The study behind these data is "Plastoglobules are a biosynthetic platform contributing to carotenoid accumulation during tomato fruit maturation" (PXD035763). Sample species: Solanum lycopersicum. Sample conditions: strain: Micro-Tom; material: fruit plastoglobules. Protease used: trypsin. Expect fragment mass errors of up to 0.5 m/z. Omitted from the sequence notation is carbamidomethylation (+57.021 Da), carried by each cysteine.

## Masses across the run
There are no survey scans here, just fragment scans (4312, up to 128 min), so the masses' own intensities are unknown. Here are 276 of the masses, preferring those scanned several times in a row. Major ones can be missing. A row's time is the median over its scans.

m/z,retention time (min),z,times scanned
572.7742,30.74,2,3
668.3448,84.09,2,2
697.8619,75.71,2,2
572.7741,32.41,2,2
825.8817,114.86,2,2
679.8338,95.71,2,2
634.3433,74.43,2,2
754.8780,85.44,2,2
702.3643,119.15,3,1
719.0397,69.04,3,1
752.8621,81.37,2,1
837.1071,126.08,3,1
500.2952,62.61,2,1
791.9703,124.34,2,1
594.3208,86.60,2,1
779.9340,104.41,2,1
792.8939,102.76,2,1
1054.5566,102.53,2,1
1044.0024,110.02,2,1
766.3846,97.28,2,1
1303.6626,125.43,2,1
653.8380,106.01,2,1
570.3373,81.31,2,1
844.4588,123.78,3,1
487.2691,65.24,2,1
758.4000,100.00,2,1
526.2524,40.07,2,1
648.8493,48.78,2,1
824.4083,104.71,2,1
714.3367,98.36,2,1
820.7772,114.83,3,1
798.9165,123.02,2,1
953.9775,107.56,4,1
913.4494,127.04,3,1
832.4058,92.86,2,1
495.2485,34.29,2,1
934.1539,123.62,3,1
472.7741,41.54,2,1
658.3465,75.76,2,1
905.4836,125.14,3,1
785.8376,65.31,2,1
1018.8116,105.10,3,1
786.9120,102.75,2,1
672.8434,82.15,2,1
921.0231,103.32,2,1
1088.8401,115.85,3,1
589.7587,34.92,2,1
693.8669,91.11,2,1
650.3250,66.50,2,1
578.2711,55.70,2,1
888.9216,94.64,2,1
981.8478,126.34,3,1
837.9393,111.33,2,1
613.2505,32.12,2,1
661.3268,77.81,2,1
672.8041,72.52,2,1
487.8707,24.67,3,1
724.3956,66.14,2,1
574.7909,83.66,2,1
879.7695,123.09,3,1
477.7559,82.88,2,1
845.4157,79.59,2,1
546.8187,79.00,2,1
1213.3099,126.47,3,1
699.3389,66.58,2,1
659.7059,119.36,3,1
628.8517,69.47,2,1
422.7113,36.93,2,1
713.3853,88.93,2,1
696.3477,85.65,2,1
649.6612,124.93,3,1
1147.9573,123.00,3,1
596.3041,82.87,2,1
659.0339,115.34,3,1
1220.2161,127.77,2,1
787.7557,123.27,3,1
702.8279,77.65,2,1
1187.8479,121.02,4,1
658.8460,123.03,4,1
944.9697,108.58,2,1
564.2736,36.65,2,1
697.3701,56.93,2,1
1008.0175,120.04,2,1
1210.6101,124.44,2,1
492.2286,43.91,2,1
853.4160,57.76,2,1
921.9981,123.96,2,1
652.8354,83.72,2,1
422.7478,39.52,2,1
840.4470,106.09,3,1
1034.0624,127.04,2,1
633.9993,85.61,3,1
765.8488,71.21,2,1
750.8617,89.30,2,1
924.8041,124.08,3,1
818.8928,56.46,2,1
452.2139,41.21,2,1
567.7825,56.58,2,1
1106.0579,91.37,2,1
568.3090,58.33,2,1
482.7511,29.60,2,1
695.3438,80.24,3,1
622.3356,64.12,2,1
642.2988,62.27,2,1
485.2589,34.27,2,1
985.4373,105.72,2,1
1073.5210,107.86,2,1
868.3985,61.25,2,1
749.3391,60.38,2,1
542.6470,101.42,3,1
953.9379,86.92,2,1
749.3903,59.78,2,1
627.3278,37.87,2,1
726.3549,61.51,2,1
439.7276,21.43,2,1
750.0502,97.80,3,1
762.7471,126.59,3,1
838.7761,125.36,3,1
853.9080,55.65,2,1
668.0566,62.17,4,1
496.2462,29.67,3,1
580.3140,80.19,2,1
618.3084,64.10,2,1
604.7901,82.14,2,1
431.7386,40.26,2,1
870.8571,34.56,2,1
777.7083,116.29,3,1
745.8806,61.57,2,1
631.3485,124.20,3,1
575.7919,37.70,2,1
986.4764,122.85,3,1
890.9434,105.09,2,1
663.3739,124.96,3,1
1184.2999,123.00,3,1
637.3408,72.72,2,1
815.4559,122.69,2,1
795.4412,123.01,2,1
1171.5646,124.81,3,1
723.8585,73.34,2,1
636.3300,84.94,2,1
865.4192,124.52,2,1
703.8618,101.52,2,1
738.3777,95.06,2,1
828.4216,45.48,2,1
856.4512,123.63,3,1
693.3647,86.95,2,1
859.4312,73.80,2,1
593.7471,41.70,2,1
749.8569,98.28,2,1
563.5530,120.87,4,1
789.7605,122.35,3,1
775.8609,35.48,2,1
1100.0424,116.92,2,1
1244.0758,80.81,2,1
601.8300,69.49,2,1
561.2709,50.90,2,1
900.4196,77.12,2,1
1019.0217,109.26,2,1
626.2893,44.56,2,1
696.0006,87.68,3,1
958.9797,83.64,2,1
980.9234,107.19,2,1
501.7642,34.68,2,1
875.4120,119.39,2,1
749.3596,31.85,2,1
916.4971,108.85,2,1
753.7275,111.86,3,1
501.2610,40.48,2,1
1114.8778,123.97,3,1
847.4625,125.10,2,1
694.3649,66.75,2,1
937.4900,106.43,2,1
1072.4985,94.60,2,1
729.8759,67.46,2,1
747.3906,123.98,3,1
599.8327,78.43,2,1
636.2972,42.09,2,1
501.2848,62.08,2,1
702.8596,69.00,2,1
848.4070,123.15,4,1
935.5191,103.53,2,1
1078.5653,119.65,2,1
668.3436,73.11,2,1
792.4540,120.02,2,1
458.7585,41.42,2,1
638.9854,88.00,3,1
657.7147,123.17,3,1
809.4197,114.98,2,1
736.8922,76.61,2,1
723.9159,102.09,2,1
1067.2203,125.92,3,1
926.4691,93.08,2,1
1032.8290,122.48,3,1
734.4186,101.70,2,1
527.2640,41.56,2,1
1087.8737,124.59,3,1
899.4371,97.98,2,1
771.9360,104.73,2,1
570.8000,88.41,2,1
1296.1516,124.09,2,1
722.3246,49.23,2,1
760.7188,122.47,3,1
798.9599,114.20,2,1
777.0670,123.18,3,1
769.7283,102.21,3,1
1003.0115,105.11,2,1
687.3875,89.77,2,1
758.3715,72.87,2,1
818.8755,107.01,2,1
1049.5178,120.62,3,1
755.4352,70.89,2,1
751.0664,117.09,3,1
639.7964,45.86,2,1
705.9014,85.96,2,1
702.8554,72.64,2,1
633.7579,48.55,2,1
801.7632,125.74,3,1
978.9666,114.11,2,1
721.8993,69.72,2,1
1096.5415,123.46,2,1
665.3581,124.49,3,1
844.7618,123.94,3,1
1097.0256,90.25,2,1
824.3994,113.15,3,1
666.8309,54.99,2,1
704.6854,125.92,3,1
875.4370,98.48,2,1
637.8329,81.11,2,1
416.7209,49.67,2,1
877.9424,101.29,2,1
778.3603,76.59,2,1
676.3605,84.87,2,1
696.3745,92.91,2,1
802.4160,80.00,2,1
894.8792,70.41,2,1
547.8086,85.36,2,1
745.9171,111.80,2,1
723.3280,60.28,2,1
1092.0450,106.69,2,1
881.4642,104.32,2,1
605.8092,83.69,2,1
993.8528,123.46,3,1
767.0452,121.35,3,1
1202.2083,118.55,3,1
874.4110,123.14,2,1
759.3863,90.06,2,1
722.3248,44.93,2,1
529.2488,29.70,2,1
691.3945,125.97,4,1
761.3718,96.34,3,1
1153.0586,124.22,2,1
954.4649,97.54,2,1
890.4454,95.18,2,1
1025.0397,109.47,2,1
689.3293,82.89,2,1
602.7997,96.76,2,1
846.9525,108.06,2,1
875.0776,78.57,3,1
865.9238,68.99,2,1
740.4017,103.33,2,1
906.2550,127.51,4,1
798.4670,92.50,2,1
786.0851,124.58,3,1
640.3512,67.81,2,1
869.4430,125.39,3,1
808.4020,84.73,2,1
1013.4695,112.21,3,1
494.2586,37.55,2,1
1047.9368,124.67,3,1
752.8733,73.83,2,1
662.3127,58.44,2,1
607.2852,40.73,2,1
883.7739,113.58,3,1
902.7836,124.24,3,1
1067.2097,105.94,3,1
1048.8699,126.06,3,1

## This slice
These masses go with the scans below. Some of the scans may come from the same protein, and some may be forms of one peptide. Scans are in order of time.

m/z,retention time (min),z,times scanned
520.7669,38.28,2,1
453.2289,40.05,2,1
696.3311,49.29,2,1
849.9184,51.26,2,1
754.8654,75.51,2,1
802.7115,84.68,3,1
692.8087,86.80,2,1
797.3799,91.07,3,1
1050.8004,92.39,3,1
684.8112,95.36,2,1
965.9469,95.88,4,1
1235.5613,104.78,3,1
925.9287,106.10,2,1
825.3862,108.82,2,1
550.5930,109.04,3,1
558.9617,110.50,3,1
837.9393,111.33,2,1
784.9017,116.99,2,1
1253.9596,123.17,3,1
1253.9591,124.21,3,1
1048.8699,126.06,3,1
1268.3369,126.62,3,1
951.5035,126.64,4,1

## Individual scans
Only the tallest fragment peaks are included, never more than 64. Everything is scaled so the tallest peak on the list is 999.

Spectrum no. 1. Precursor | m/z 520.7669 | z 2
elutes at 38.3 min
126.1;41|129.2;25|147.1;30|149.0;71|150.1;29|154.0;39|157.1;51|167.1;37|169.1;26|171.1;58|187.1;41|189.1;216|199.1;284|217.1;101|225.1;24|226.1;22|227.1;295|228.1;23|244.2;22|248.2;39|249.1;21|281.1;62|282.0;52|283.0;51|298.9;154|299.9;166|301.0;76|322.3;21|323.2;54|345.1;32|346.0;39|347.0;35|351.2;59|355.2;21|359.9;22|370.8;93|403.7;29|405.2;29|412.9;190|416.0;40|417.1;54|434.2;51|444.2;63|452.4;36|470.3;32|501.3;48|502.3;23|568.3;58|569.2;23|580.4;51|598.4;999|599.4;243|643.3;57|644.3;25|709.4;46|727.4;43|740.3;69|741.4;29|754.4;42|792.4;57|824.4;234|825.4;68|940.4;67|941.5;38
Labelled peaks: [(129.2, "y1-18"), (147.1, "y1"), (189.1, "a2"), (199.1, "b2-18"), (217.1, "b2"), (248.2, "y2"), (299.9, "y6^2"), (412.9, "y8^2"), (444.2, "y4"), (501.3, "y5"), (580.4, "y6-18"), (598.4, "y6"), (599.4, "y6+i"), (709.4, "y7-18"), (727.4, "y7"), (824.4, "y8"), (825.4, "y8+i")]
Possible identities:
1) SEPEPGPVTK (0.99)

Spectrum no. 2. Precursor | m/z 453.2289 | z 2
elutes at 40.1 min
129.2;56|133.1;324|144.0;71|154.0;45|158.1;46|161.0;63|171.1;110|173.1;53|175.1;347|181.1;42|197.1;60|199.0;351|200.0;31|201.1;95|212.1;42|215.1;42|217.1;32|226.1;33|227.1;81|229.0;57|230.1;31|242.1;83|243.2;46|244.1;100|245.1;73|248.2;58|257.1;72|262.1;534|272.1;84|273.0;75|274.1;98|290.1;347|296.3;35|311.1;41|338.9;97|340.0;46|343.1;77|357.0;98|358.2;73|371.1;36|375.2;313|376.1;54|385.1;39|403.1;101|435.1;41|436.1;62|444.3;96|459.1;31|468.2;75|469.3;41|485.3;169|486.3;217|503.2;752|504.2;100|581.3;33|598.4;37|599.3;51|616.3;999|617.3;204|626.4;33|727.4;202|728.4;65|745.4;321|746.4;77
Labelled peaks: [(133.1, "a1"), (158.1, "y1-17"), (175.1, "y1"), (257.1, "y2-17"), (262.1, "a2"), (272.1, "b2-18"), (274.1, "y2"), (290.1, "b2"), (358.2, "y3-17"), (375.2, "y3"), (376.1, "y3+i"), (385.1, "b3-18"), (403.1, "b3"), (444.3, "p-18^2"), (485.3, "y4-18"), (486.3, "y4-17"), (503.2, "y4"), (504.2, "y4+i"), (599.3, "y5-17"), (616.3, "y5"), (617.3, "y5+i"), (727.4, "y6-18"), (745.4, "y6"), (746.4, "y6+i")]
Possible identities:
1) CEIQTVR (0.99)

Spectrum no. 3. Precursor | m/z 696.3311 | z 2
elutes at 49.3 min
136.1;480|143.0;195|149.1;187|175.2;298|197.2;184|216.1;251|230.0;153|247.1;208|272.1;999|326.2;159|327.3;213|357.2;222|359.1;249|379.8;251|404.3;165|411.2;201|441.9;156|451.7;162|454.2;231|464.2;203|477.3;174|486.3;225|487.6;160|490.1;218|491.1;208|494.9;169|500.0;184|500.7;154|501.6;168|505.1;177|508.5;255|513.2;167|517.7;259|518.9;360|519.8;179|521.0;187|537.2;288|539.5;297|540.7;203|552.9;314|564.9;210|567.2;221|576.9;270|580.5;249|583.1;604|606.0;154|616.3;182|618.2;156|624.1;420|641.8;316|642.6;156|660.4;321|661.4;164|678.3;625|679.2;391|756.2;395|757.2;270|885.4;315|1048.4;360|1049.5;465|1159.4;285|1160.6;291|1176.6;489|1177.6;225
Labelled peaks: [(136.1, "imm(Y)"), (175.2, "y1"), (216.1, "b2"), (272.1, "y2"), (326.2, "b3-18"), (490.1, "b4-17"), (513.2, "y4"), (618.2, "b5-18"), (756.2, "y6"), (885.4, "y7"), (1048.4, "y8"), (1159.4, "y9-17"), (1176.6, "y9"), (1177.6, "y9+i")]
Possible identities:
1) SQQYEDQQIPR (0.99)

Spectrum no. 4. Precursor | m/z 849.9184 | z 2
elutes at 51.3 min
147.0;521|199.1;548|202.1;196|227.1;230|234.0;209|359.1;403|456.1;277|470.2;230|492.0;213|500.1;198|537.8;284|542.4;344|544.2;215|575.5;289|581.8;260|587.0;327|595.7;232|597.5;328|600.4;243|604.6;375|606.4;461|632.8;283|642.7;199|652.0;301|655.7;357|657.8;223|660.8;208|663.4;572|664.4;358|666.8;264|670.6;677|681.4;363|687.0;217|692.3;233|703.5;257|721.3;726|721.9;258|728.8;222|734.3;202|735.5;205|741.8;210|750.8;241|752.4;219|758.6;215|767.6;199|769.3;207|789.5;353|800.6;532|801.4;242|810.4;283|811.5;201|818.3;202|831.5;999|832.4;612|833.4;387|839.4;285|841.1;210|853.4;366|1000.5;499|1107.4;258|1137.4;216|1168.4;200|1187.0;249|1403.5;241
Labelled peaks: [(147.0, "y1"), (199.1, "a2"), (227.1, "b2"), (234.0, "y2"), (470.2, "b4"), (544.2, "y6-18"), (663.4, "y7"), (681.4, "b6-18"), (769.3, "b7-17"), (800.6, "y8"), (841.1, "p-18^2"), (1000.5, "y10"), (1137.4, "b10")]
Possible identities:
1) LLDQNDSIHTADAASK (0.99)

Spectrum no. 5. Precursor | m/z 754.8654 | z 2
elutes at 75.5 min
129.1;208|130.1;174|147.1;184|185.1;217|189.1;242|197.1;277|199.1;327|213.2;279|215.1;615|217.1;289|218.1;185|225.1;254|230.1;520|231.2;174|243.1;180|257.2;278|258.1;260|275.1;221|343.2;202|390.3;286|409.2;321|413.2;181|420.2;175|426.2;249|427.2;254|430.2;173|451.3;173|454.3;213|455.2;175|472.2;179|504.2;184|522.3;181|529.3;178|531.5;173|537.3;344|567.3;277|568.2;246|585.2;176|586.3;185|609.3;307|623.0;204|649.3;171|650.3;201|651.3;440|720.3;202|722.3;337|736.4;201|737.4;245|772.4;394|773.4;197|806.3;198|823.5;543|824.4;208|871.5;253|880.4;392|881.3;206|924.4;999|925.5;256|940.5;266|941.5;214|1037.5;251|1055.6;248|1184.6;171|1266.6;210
Labelled peaks: [(129.1, "y1-18"), (147.1, "y1"), (215.1, "a2"), (225.1, "b2-18"), (243.1, "b2"), (257.2, "y2-18"), (275.1, "y2"), (390.3, "y3"), (454.3, "b4-18"), (472.2, "b4"), (537.3, "y4"), (567.3, "b5-18"), (585.2, "b5"), (651.3, "y5"), (722.3, "y6"), (806.3, "y7-17"), (823.5, "y7"), (824.4, "y7+i"), (924.4, "y8"), (925.5, "y8+i"), (1037.5, "y9"), (1266.6, "y11")]
Possible identities:
1) ELDNLTTANFDQK (0.99)

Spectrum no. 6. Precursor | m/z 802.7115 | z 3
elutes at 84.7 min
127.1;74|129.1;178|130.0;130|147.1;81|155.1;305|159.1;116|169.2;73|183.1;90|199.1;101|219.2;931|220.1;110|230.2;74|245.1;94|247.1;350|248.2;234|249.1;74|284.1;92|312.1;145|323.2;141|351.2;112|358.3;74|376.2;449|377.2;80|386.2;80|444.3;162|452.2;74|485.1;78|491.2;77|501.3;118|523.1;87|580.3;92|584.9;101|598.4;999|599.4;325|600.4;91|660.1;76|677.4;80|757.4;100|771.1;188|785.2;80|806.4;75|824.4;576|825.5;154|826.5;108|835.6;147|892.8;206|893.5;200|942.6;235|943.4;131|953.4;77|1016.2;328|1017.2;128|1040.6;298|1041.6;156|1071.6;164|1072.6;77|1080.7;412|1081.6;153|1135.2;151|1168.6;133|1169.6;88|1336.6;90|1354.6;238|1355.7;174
Compared with scan 1, the neutral mass is about 1365.59 Da heavier. Shared peaks include that scan's y1, y2, y4, y5, y6 and y8.
Labelled peaks: [(129.1, "y1-18"), (147.1, "y1"), (159.1, "imm(W)"), (219.2, "a2"), (230.2, "y2-18"), (247.1, "b2"), (248.2, "y2"), (376.2, "b3"), (377.2, "b3+i"), (444.3, "y4"), (452.2, "y13^3"), (501.3, "y5"), (523.1, "b4"), (580.3, "y6-18"), (584.9, "y11^2"), (598.4, "y6"), (599.4, "y6+i"), (771.1, "y14^2"), (806.4, "y8-18"), (824.4, "y8"), (825.5, "y8+i"), (835.6, "y15^2"), (892.8, "y16^2"), (942.6, "y17^2"), (1016.2, "y18^2"), (1040.6, "y10"), (1041.6, "y10+i"), (1080.7, "y19^2"), (1168.6, "y11"), (1169.6, "y11+i"), (1354.6, "y13"), (1355.7, "y13+i")]
Possible identities:
1) M[Oxidation]VEFVDEWGEKSEPEPGPVTK (0.99)

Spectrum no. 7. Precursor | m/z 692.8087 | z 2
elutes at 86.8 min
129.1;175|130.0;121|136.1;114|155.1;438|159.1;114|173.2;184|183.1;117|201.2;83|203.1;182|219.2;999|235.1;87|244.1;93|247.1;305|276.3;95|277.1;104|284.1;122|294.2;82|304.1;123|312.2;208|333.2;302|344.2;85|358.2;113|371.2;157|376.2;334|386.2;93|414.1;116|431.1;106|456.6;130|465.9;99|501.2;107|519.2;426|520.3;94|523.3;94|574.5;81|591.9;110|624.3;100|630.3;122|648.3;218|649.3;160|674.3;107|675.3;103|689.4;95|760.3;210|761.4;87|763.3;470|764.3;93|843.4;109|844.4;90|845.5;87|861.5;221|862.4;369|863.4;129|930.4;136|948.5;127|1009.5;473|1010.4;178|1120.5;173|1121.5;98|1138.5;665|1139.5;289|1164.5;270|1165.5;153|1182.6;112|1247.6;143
Compared with scan 6, the neutral mass is about 1021.51 Da lighter. Shared peaks include scan 6's b2, b3 and b4. Shifted by that mass: that scan's y13 to 333.2 (y3 here).
Labelled peaks: [(129.1, "y1-18"), (159.1, "imm(W)"), (219.2, "a2"), (247.1, "b2"), (276.3, "y2"), (333.2, "y3"), (358.2, "b3-18"), (376.2, "b3"), (519.2, "y4"), (520.3, "y4+i"), (523.3, "b4"), (630.3, "y5-18"), (648.3, "y5"), (763.3, "y6"), (764.3, "y6+i"), (862.4, "y7"), (863.4, "y7+i"), (1009.5, "y8"), (1010.4, "y8+i"), (1120.5, "y9-18"), (1138.5, "y9"), (1139.5, "y9+i")]
Possible identities:
1) M[Oxidation]VEFVDEWGEK (0.99)

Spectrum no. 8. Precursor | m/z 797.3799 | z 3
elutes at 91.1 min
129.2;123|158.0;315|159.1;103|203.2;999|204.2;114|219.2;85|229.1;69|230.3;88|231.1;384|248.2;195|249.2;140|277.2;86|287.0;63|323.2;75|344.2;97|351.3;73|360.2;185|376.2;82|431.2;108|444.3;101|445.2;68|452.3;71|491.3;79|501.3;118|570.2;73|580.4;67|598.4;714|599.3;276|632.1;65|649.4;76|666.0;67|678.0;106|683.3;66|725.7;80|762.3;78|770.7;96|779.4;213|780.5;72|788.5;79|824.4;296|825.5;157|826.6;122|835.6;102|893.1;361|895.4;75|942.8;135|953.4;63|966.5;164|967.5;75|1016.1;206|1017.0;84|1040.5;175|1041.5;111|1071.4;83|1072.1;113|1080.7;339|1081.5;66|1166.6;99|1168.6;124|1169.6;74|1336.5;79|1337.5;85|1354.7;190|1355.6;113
Against scan 6, the neutral mass is about 15.99 Da lighter. Recurring here: scan 6's y13, y13^3, y14^2, y15^2, y16^2, y17^2, y18^2 and y19^2. Shifted by that mass: scan 6's b2 to 231.1, b3 to 360.2.
Labelled peaks: [(129.2, "y1-18"), (159.1, "imm(W)"), (203.2, "a2"), (231.1, "b2"), (248.2, "y2"), (360.2, "b3"), (444.3, "y4"), (452.3, "y13^3"), (501.3, "y5"), (580.4, "y6-18"), (598.4, "y6"), (599.3, "y6+i"), (649.4, "y12^2"), (678.0, "y13^2"), (770.7, "y14^2"), (824.4, "y8"), (825.5, "y8+i"), (835.6, "y15^2"), (893.1, "y16^2"), (942.8, "y17^2"), (953.4, "y9"), (1016.1, "y18^2"), (1040.5, "y10"), (1041.5, "y10+i"), (1080.7, "y19^2"), (1168.6, "y11"), (1169.6, "y11+i"), (1354.7, "y13"), (1355.6, "y13+i")]
Possible identities:
1) MVEFVDEWGEKSEPEPGPVTK (0.99)

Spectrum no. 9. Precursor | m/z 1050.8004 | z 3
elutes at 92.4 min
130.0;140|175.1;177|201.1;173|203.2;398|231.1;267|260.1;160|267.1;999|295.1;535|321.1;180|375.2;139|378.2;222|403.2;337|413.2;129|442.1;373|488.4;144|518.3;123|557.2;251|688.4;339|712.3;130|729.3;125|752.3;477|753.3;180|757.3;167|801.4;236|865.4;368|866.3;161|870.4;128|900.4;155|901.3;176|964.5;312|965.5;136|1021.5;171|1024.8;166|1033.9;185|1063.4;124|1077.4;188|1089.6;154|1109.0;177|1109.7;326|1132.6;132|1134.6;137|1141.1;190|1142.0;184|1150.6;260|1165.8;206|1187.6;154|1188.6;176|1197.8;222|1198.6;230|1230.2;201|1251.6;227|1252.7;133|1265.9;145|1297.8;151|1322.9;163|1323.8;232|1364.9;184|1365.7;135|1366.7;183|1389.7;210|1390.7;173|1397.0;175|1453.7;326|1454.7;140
Labelled peaks: no assignments
Possible identities: no peptide assigned

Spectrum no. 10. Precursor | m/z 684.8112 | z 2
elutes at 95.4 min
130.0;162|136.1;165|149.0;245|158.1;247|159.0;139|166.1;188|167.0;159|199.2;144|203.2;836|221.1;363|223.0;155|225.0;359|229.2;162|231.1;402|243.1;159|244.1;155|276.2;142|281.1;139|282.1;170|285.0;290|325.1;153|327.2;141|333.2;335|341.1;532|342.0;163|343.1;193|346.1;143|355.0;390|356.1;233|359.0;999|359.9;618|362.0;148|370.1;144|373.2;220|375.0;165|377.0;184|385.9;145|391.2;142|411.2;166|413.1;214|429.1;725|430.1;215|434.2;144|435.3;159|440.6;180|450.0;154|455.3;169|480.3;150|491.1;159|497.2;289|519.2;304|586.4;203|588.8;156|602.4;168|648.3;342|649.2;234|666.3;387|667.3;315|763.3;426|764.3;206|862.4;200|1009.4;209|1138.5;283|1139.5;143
Compared with scan 7, this peptide measures about 16.00 Da lighter. Recurring here: scan 7's y2, y3, y4, y5, y6, y7, y8 and y9. Shifted by that mass: that scan's b2 to 231.1.
Labelled peaks: [(159.0, "imm(W)"), (203.2, "a2"), (231.1, "b2"), (276.2, "y2"), (333.2, "y3"), (519.2, "y4"), (648.3, "y5"), (763.3, "y6"), (764.3, "y6+i"), (862.4, "y7"), (1009.4, "y8"), (1138.5, "y9"), (1139.5, "y9+i")]
Possible identities:
1) MVEFVDEWGEK (0.99)

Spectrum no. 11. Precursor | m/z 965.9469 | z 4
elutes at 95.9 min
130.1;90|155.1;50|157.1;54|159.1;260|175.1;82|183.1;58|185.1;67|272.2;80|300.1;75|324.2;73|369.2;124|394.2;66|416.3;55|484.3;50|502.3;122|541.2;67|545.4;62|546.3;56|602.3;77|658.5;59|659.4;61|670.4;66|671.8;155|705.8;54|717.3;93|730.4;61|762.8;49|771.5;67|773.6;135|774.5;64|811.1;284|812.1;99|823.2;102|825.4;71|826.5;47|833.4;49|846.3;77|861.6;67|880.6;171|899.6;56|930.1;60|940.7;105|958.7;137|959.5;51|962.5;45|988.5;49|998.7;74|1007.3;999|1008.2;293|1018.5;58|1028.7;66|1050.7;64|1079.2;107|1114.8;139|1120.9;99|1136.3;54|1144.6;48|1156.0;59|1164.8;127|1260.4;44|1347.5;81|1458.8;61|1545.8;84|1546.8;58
Labelled peaks: [(159.1, "imm(W)"), (175.1, "y1"), (185.1, "b2"), (272.2, "a3"), (300.1, "b3"), (369.2, "b4-18"), (416.3, "y3"), (484.3, "b5-18"), (502.3, "b5"), (545.4, "y4"), (658.5, "y5"), (671.8, "y18^3"), (771.5, "y6"), (773.6, "y13^2"), (823.2, "y14^2"), (825.4, "b8"), (826.5, "b8+i"), (880.6, "y15^2"), (899.6, "y7"), (930.1, "y16^2"), (958.7, "y17^2 or y26^3"), (988.5, "b9"), (1007.3, "y18^2"), (1028.7, "y8"), (1050.7, "y19^2"), (1079.2, "y20^2"), (1114.8, "y30-18^3"), (1120.9, "y30^3"), (1136.3, "y21^2"), (1164.8, "y22^2"), (1347.5, "b12"), (1458.8, "y12"), (1545.8, "y13 or b29^2")]
Possible identities:
1) LADSDPPEYDDEWGNGSPGVDVSGEEDEKLLELKR (0.99)

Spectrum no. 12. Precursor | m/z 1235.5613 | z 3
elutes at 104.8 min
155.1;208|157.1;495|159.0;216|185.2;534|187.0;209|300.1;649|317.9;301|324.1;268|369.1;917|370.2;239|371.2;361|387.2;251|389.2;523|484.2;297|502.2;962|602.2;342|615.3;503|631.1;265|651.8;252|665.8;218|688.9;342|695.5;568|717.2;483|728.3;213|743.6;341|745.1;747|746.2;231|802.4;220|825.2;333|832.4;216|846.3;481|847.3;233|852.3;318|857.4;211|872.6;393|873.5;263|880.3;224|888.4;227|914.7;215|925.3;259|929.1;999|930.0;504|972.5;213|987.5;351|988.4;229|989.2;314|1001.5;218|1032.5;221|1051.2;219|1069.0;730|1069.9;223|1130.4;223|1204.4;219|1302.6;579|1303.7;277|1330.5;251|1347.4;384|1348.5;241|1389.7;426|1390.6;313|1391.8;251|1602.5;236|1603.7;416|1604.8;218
Against scan 11, this peptide measures about 156.10 Da lighter. Shared peaks include that scan's b2, b3, b8 and b12. Shifted by that mass: scan 11's y4 to 389.2 (y3 here), y6 to 615.3 (y5 here), y7 to 743.6 (y6 here), y8 to 872.6 (y7 here), y12 to 1302.6 (y11 here).
Labelled peaks: [(157.1, "a2"), (159.0, "imm(W)"), (185.2, "b2"), (300.1, "b3"), (369.1, "b4-18"), (370.2, "b4-18+i"), (387.2, "b4"), (389.2, "y3"), (484.2, "b5-18 or y4-18"), (502.2, "y4 or b5"), (615.3, "y5"), (651.8, "y11^2"), (695.5, "y12^2"), (743.6, "y6"), (745.1, "y13^2"), (802.4, "y14^2"), (825.2, "b8"), (872.6, "y7"), (873.5, "y7+i"), (880.3, "y16^2"), (925.3, "b17^2"), (929.1, "y17^2"), (972.5, "y18^2"), (987.5, "y8"), (1001.5, "y19^2"), (1302.6, "y11"), (1303.7, "y11+i"), (1347.4, "b12"), (1348.5, "b12+i"), (1389.7, "y12"), (1390.6, "y12+i"), (1602.5, "y29^2 or b30^2"), (1603.7, "y14"), (1604.8, "y14+i")]
Possible identities:
1) LADSDPPEYDDEWGNGSPGVDVSGEEDEKLLELK (0.99)

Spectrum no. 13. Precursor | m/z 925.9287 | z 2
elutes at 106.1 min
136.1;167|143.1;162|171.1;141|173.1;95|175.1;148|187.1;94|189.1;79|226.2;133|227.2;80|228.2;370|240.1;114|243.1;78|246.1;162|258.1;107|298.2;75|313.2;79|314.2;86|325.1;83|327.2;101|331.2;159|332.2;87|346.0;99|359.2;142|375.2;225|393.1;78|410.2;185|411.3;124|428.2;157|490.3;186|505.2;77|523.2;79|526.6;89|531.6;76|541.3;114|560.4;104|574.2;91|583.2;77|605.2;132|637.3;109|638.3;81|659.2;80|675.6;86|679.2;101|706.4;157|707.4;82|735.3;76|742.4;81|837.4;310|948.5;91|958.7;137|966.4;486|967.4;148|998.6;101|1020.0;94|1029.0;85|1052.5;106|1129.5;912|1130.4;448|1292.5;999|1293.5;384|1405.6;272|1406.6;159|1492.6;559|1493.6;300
Labelled peaks: [(136.1, "imm(Y)"), (171.1, "b2-18"), (175.1, "y1"), (189.1, "b2"), (228.2, "b3-18"), (246.1, "b3"), (331.2, "a4"), (359.2, "b4"), (375.2, "y3"), (428.2, "b5-18"), (490.3, "y4"), (541.3, "b6-18"), (605.2, "y5"), (706.4, "y6"), (707.4, "y6+i"), (837.4, "y7"), (948.5, "y8-18"), (966.4, "y8"), (967.4, "y8+i"), (1129.5, "y9"), (1130.4, "y9+i"), (1292.5, "y10"), (1293.5, "y10+i"), (1405.6, "y11"), (1406.6, "y11+i"), (1492.6, "y12"), (1493.6, "y12+i")]
Possible identities:
1) STGISLYYEMTDDSLR (0.99)

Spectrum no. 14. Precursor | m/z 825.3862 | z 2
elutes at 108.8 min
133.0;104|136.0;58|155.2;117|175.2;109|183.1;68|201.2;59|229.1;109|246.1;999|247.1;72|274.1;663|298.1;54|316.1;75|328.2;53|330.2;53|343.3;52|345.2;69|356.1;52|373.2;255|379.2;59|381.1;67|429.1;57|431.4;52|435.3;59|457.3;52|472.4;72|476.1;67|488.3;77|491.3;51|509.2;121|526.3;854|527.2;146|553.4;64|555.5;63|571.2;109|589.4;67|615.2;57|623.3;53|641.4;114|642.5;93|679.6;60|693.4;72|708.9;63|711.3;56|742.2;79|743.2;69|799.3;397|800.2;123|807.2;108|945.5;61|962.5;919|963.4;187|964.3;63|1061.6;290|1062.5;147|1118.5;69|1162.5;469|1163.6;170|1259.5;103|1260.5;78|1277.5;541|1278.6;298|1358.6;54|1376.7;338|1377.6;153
Labelled peaks: [(133.0, "a1"), (136.0, "imm(Y)"), (175.2, "y1"), (246.1, "a2"), (274.1, "b2"), (345.2, "a3"), (356.1, "b3-17"), (373.2, "b3"), (379.2, "y3"), (488.3, "b4"), (509.2, "y4-17"), (526.3, "y4"), (527.2, "y4+i"), (571.2, "b5-18"), (589.4, "b5"), (623.3, "y5-18"), (641.4, "y5"), (742.2, "y6"), (799.3, "y7"), (800.2, "y7+i"), (945.5, "y8-17"), (962.5, "y8"), (963.4, "y8+i"), (1061.6, "y9"), (1062.5, "y9+i"), (1162.5, "y10"), (1163.6, "y10+i"), (1259.5, "y11-18"), (1277.5, "y11"), (1278.6, "y11+i"), (1358.6, "y12-18"), (1376.7, "y12"), (1377.6, "y12+i")]
Possible identities:
1) CLVDTVYGTDFGFR (0.99)

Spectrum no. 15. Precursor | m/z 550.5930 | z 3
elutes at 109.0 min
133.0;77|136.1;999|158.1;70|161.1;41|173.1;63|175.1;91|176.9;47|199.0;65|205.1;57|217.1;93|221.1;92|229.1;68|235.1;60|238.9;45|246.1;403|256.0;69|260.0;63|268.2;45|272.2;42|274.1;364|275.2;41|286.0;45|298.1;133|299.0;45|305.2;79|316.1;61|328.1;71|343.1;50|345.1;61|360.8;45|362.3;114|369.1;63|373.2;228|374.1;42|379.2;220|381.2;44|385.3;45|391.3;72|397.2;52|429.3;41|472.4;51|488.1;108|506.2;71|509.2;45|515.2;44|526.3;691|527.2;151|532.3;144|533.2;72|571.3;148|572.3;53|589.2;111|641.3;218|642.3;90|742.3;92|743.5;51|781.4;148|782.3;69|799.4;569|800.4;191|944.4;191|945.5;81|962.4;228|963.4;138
The same neutral mass as scan 14, in a different charge state and at about the same time. Shared peaks include that scan's b5, y1, y3, y4, y5, y6, y7 and y8.
Labelled peaks: [(133.0, "a1"), (136.1, "imm(Y)"), (158.1, "y1-17"), (175.1, "y1"), (246.1, "a2"), (256.0, "b2-18"), (274.1, "b2"), (373.2, "b3"), (374.1, "b3+i"), (379.2, "y3"), (488.1, "b4"), (509.2, "y4-17"), (526.3, "y4"), (527.2, "y4+i"), (571.3, "b5-18"), (572.3, "b5-18+i"), (589.2, "b5"), (641.3, "y5"), (642.3, "y5+i"), (742.3, "y6"), (743.5, "y6+i"), (799.4, "y7"), (800.4, "y7+i"), (944.4, "y8-18"), (945.5, "y8-18+i"), (962.4, "y8"), (963.4, "y8+i")]
Possible identities:
1) CLVDTVYGTDFGFR (0.99)

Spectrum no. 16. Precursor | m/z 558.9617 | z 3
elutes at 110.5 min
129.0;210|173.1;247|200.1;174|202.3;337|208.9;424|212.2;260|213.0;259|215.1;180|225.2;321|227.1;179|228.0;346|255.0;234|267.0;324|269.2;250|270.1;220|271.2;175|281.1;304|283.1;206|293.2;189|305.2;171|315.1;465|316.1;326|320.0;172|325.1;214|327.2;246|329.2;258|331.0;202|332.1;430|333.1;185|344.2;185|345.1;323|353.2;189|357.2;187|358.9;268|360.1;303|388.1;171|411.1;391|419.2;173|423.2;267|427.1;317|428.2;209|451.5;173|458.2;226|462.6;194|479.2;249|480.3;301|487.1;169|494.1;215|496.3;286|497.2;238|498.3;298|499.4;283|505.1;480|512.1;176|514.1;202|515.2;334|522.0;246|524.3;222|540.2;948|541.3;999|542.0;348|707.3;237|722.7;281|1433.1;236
Labelled peaks: [(129.0, "y1-18"), (315.1, "b3"), (332.1, "y3"), (411.1, "b4-18"), (479.2, "y4"), (524.3, "b5-18"), (707.3, "y6")]
Possible identities:
1) SNINLPETVDLFGQK (0.90)

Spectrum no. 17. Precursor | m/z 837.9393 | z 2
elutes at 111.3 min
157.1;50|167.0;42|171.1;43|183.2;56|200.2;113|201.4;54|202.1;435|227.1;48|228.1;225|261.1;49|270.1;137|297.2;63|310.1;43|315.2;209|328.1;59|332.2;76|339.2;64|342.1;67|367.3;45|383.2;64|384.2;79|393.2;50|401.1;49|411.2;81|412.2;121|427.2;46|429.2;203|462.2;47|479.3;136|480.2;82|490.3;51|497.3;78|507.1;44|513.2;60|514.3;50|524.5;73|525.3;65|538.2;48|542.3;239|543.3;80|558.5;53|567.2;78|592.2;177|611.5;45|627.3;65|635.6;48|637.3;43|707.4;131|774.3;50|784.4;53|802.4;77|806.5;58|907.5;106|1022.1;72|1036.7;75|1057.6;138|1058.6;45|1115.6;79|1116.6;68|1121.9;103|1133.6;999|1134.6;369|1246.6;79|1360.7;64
Same neutral mass as scan 16, at another charge. The peaks in common include that scan's b3, y3, y4 and y6.
Labelled peaks: [(202.1, "b2"), (297.2, "b3-18"), (315.2, "b3"), (332.2, "y3"), (401.1, "a4"), (411.2, "b4-18"), (412.2, "b4-17"), (429.2, "b4"), (462.2, "y4-17"), (479.3, "y4"), (542.3, "b5"), (543.3, "b5+i"), (592.2, "y5"), (611.5, "a6"), (707.4, "y6"), (806.5, "y7"), (907.5, "y8"), (1036.7, "y9"), (1115.6, "y10-18"), (1133.6, "y10"), (1134.6, "y10+i"), (1246.6, "y11"), (1360.7, "y12")]
Possible identities:
1) SNINLPETVDLFGQK (0.99)

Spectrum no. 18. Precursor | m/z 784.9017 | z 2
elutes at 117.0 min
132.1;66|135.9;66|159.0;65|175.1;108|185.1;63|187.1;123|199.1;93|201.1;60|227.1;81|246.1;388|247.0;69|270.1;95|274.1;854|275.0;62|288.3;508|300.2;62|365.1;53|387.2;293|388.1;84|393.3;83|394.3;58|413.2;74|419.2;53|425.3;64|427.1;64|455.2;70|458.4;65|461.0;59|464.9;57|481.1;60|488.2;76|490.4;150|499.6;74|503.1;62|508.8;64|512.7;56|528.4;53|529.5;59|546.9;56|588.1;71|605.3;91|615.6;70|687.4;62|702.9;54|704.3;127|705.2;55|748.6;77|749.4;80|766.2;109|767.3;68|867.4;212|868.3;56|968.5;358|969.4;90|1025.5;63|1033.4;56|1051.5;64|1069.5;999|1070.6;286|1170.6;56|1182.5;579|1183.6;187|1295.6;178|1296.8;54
Labelled peaks: [(135.9, "imm(Y)"), (159.0, "imm(W)"), (175.1, "y1"), (246.1, "a2"), (270.1, "y2-18"), (274.1, "b2"), (288.3, "y2"), (387.2, "b3"), (388.1, "b3+i"), (490.4, "y4"), (605.3, "y5"), (704.3, "y6"), (705.2, "y6+i"), (867.4, "y7"), (868.3, "y7+i"), (968.5, "y8"), (969.4, "y8+i"), (1069.5, "y9"), (1070.6, "y9+i"), (1182.5, "y10"), (1183.6, "y10+i"), (1295.6, "y11"), (1296.8, "y11+i")]
Possible identities:
1) SWLITTYVDSDLR (0.99)

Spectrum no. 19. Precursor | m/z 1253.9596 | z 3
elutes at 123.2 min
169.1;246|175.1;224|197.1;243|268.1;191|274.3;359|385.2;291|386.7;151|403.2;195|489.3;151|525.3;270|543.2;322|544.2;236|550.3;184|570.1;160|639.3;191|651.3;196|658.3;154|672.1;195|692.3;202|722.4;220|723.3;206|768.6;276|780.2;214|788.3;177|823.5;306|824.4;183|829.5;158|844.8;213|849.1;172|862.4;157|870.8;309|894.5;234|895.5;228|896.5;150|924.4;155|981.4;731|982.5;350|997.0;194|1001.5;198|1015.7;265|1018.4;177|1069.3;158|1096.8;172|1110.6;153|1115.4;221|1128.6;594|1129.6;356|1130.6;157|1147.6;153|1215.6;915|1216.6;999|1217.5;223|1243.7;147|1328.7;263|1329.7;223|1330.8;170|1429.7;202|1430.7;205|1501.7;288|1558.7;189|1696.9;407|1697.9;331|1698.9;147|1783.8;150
Labelled peaks: [(175.1, "y1"), (274.3, "y2"), (385.2, "y3-18"), (403.2, "y3"), (525.3, "b5-18"), (543.2, "b5"), (550.3, "y4"), (639.3, "b6-18"), (651.3, "y5"), (722.4, "y6"), (823.5, "y7"), (824.4, "y7+i"), (849.1, "y16^2"), (894.5, "y8"), (981.4, "y9"), (982.5, "y9+i"), (1110.6, "y10-18"), (1128.6, "y10"), (1129.6, "y10+i"), (1147.6, "b11"), (1215.6, "y11"), (1216.6, "b24^2"), (1328.7, "y12"), (1329.7, "y12+i"), (1429.7, "y13"), (1430.7, "y13+i"), (1501.7, "y29^2"), (1696.9, "y16"), (1697.9, "y16+i"), (1783.8, "y17")]
Possible identities:
1) ISQDVNTNSSTIENATTLSSPVATLSFSATATFEVR (0.99)

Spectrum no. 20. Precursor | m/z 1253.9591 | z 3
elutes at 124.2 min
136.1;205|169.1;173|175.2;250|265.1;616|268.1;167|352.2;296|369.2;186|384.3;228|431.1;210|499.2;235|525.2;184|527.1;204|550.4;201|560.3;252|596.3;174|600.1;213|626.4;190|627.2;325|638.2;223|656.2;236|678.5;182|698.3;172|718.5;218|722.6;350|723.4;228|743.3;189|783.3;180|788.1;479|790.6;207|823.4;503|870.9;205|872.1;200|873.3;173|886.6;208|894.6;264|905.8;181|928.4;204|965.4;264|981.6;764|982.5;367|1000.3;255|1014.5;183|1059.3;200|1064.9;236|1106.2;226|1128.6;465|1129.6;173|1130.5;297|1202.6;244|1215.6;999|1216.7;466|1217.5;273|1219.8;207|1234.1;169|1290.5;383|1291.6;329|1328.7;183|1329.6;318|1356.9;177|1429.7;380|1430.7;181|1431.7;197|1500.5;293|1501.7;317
The same precursor as scan 19. The peaks in common include scan 19's y7, y8, y9, y10, y11, y12, y13 and y29^2.
Labelled peaks: [(175.2, "y1"), (550.4, "y4"), (722.6, "y6"), (788.1, "b15^2"), (823.4, "y7"), (894.6, "y8"), (981.6, "y9"), (982.5, "y9+i"), (1128.6, "y10"), (1129.6, "y10+i"), (1130.5, "b11-17 or b22^2"), (1215.6, "y11"), (1328.7, "y12"), (1429.7, "y13"), (1430.7, "y13+i"), (1501.7, "y29^2")]
Possible identities:
1) ISQDVNTNSSTIENATTLSSPVATLSFSATATFEVR (0.90)

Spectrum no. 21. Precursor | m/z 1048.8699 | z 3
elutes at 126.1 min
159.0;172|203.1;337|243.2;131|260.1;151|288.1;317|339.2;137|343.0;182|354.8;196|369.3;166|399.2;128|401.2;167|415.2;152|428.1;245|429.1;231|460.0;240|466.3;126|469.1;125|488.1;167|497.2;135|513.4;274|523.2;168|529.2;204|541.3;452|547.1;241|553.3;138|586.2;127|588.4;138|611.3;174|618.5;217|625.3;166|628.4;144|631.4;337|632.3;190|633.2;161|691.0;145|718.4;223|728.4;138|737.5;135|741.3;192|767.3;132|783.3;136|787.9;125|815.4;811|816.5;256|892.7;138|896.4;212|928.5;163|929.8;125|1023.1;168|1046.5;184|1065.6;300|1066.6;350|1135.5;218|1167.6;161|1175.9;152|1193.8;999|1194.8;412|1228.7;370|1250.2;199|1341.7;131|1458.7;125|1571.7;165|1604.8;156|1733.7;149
Labelled peaks: [(159.0, "imm(W)"), (203.1, "a2"), (628.4, "b5-18"), (631.4, "y6"), (718.4, "y7"), (741.3, "b6-18"), (815.4, "y8"), (816.5, "y8+i"), (928.5, "y9"), (929.8, "y25^3"), (1065.6, "y10"), (1193.8, "y22^2"), (1228.7, "y11"), (1250.2, "y23^2"), (1341.7, "y12")]
Possible identities:
1) VMQTWLPASTALLEMMIYHLPSPSTAQK (0.90)

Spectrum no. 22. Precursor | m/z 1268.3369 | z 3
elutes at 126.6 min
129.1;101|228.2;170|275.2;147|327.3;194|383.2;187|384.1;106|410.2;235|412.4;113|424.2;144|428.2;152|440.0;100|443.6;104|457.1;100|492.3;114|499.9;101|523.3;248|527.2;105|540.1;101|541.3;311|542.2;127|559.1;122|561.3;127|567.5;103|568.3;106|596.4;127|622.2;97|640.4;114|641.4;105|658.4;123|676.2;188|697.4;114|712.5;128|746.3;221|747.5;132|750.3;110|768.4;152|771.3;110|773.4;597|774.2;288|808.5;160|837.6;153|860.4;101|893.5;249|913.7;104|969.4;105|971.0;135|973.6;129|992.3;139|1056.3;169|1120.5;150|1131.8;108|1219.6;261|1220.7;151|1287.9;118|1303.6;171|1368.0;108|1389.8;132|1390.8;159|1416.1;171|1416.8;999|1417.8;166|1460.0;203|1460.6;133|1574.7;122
Labelled peaks: [(275.2, "y2"), (428.2, "b5-18"), (541.3, "b6-18"), (542.2, "b6-18+i"), (559.1, "b6"), (658.4, "b7"), (697.4, "b8-18"), (746.3, "y6"), (768.4, "b9-18"), (893.5, "y7"), (971.0, "b21^2"), (973.6, "y28^3"), (992.3, "y8"), (1120.5, "y9"), (1219.6, "y10"), (1220.7, "y10+i"), (1368.0, "y26^2"), (1389.8, "y12"), (1416.1, "y27^2"), (1460.0, "y28^2")]
Possible identities:
1) TGSVTIVGAVSPPGGDFSDPVTSATLGIVQVFWGLDKK (0.90)

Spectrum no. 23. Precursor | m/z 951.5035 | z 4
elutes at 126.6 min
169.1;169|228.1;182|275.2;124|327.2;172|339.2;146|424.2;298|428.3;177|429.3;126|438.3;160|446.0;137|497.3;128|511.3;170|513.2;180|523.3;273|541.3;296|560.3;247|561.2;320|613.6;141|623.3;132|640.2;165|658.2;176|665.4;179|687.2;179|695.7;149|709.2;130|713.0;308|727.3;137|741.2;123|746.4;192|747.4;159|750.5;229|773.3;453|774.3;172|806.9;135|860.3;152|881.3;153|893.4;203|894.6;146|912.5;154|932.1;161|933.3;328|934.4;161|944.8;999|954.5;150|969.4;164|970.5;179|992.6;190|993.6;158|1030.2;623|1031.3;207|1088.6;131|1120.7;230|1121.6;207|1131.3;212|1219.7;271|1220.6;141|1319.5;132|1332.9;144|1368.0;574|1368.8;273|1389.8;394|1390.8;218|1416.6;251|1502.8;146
The same neutral mass as scan 22, at another charge and at about the same time. Shared peaks include scan 22's y2, y6, y7, y8, y9, y10, y12 and y26^2.
Labelled peaks: [(228.1, "b3-18"), (275.2, "y2"), (327.2, "b4-18"), (428.3, "b5-18"), (541.3, "b6-18"), (560.3, "y5"), (561.2, "y9^2"), (695.7, "y12^2"), (746.4, "y6"), (893.4, "y7"), (894.6, "y7+i"), (912.5, "b20-18^2 or y26^3"), (932.1, "y17^2"), (944.8, "y27^3"), (954.5, "b11-18"), (992.6, "y8"), (1030.2, "y19^2"), (1120.7, "y9"), (1131.3, "y21^2"), (1219.7, "y10"), (1220.6, "y10+i"), (1319.5, "y25^2"), (1332.9, "y11"), (1368.0, "y26^2"), (1389.8, "y12"), (1390.8, "y12+i"), (1416.6, "y27^2"), (1502.8, "y13")]
Possible identities:
1) TGSVTIVGAVSPPGGDFSDPVTSATLGIVQVFWGLDKK (0.99)

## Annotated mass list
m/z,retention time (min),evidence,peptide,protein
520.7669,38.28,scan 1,SEPEPGPVTK,Plastid lipid-associated protein/fibrillin conserved domain-containing protein (A0A3Q7HRQ8)
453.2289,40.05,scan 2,CEIQTVR,Bifunctional inhibitor/plant lipid transfer protein/seed storage helical domain-containing protein (A0A3Q7HTE7)
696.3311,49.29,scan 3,SQQYEDQQIPR,Bifunctional inhibitor/plant lipid transfer protein/seed storage helical domain-containing protein (A0A3Q7HTE7)
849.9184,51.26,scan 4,LLDQNDSIHTADAASK,Uncharacterized protein (A0A3Q7IIM9)
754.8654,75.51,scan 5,ELDNLTTANFDQK,"Chaperonin CPN60-2, mitochondrial (A0A3Q7I956)"
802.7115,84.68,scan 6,M[Oxidation]VEFVDEWGEKSEPEPGPVTK,Plastid lipid-associated protein/fibrillin conserved domain-containing protein (A0A3Q7HRQ8)
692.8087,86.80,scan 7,M[Oxidation]VEFVDEWGEK,Plastid lipid-associated protein/fibrillin conserved domain-containing protein (A0A3Q7HRQ8)
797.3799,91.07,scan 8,MVEFVDEWGEKSEPEPGPVTK,Plastid lipid-associated protein/fibrillin conserved domain-containing protein (A0A3Q7HRQ8)
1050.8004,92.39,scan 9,unknown,-
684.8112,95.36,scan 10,MVEFVDEWGEK,Plastid lipid-associated protein/fibrillin conserved domain-containing protein (A0A3Q7HRQ8)
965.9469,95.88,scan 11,LADSDPPEYDDEWGNGSPGVDVSGEEDEKLLELKR,Plastid lipid-associated protein/fibrillin conserved domain-containing protein (A0A3Q7HRQ8)
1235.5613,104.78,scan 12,LADSDPPEYDDEWGNGSPGVDVSGEEDEKLLELK,Plastid lipid-associated protein/fibrillin conserved domain-containing protein (A0A3Q7HRQ8)
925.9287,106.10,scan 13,STGISLYYEMTDDSLR,Elongation factor 2 (A0A3Q7HMR2)
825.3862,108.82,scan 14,CLVDTVYGTDFGFR,Plastid lipid-associated protein/fibrillin conserved domain-containing protein (A0A3Q7HRQ8)
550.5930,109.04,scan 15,CLVDTVYGTDFGFR,Plastid lipid-associated protein/fibrillin conserved domain-containing protein (A0A3Q7HRQ8)
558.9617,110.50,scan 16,SNINLPETVDLFGQK,Plastid lipid-associated protein/fibrillin conserved domain-containing protein (A0A3Q7HRQ8)
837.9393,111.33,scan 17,SNINLPETVDLFGQK,Plastid lipid-associated protein/fibrillin conserved domain-containing protein (A0A3Q7HRQ8)
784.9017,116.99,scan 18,SWLITTYVDSDLR,a variant or close relative of Plastid lipid-associated protein/fibrillin conserved domain-containing protein (A0A3Q7HRQ8)
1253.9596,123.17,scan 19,ISQDVNTNSSTIENATTLSSPVATLSFSATATFEVR,Plastid lipid-associated protein/fibrillin conserved domain-containing protein (A0A3Q7HRQ8)
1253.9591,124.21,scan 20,ISQDVNTNSSTIENATTLSSPVATLSFSATATFEVR,Plastid lipid-associated protein/fibrillin conserved domain-containing protein (A0A3Q7HRQ8)
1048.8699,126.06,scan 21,VMQTWLPASTALLEMMIYHLPSPSTAQK,Elongation factor 2 (A0A3Q7HMR2)
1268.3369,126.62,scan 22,TGSVTIVGAVSPPGGDFSDPVTSATLGIVQVFWGLDKK,V-type proton ATPase catalytic subunit A (Q84XW6)
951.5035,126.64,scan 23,TGSVTIVGAVSPPGGDFSDPVTSATLGIVQVFWGLDKK,V-type proton ATPase catalytic subunit A (Q84XW6)

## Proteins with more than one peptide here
- Scans 1, 6, 7, 8, 10, 11, 12, 14, 15, 16, 17, 18, 19 and 20: 9 peptides of Plastid lipid-associated protein/fibrillin conserved domain-containing protein (LOC101266439, A0A3Q7HRQ8) or of its close relatives.
- Scans 2 and 3: 2 peptides of Bifunctional inhibitor/plant lipid transfer protein/seed storage helical domain-containing protein (LOC101268495, A0A3Q7HTE7). These scans cover residues 64-74 and 135-141 of its 144 residues.
- Scans 13 and 21: 2 peptides of Elongation factor 2 (LOC101254320, A0A3Q7HMR2). These scans cover residues 72-87 and 321-348 of its 843 residues.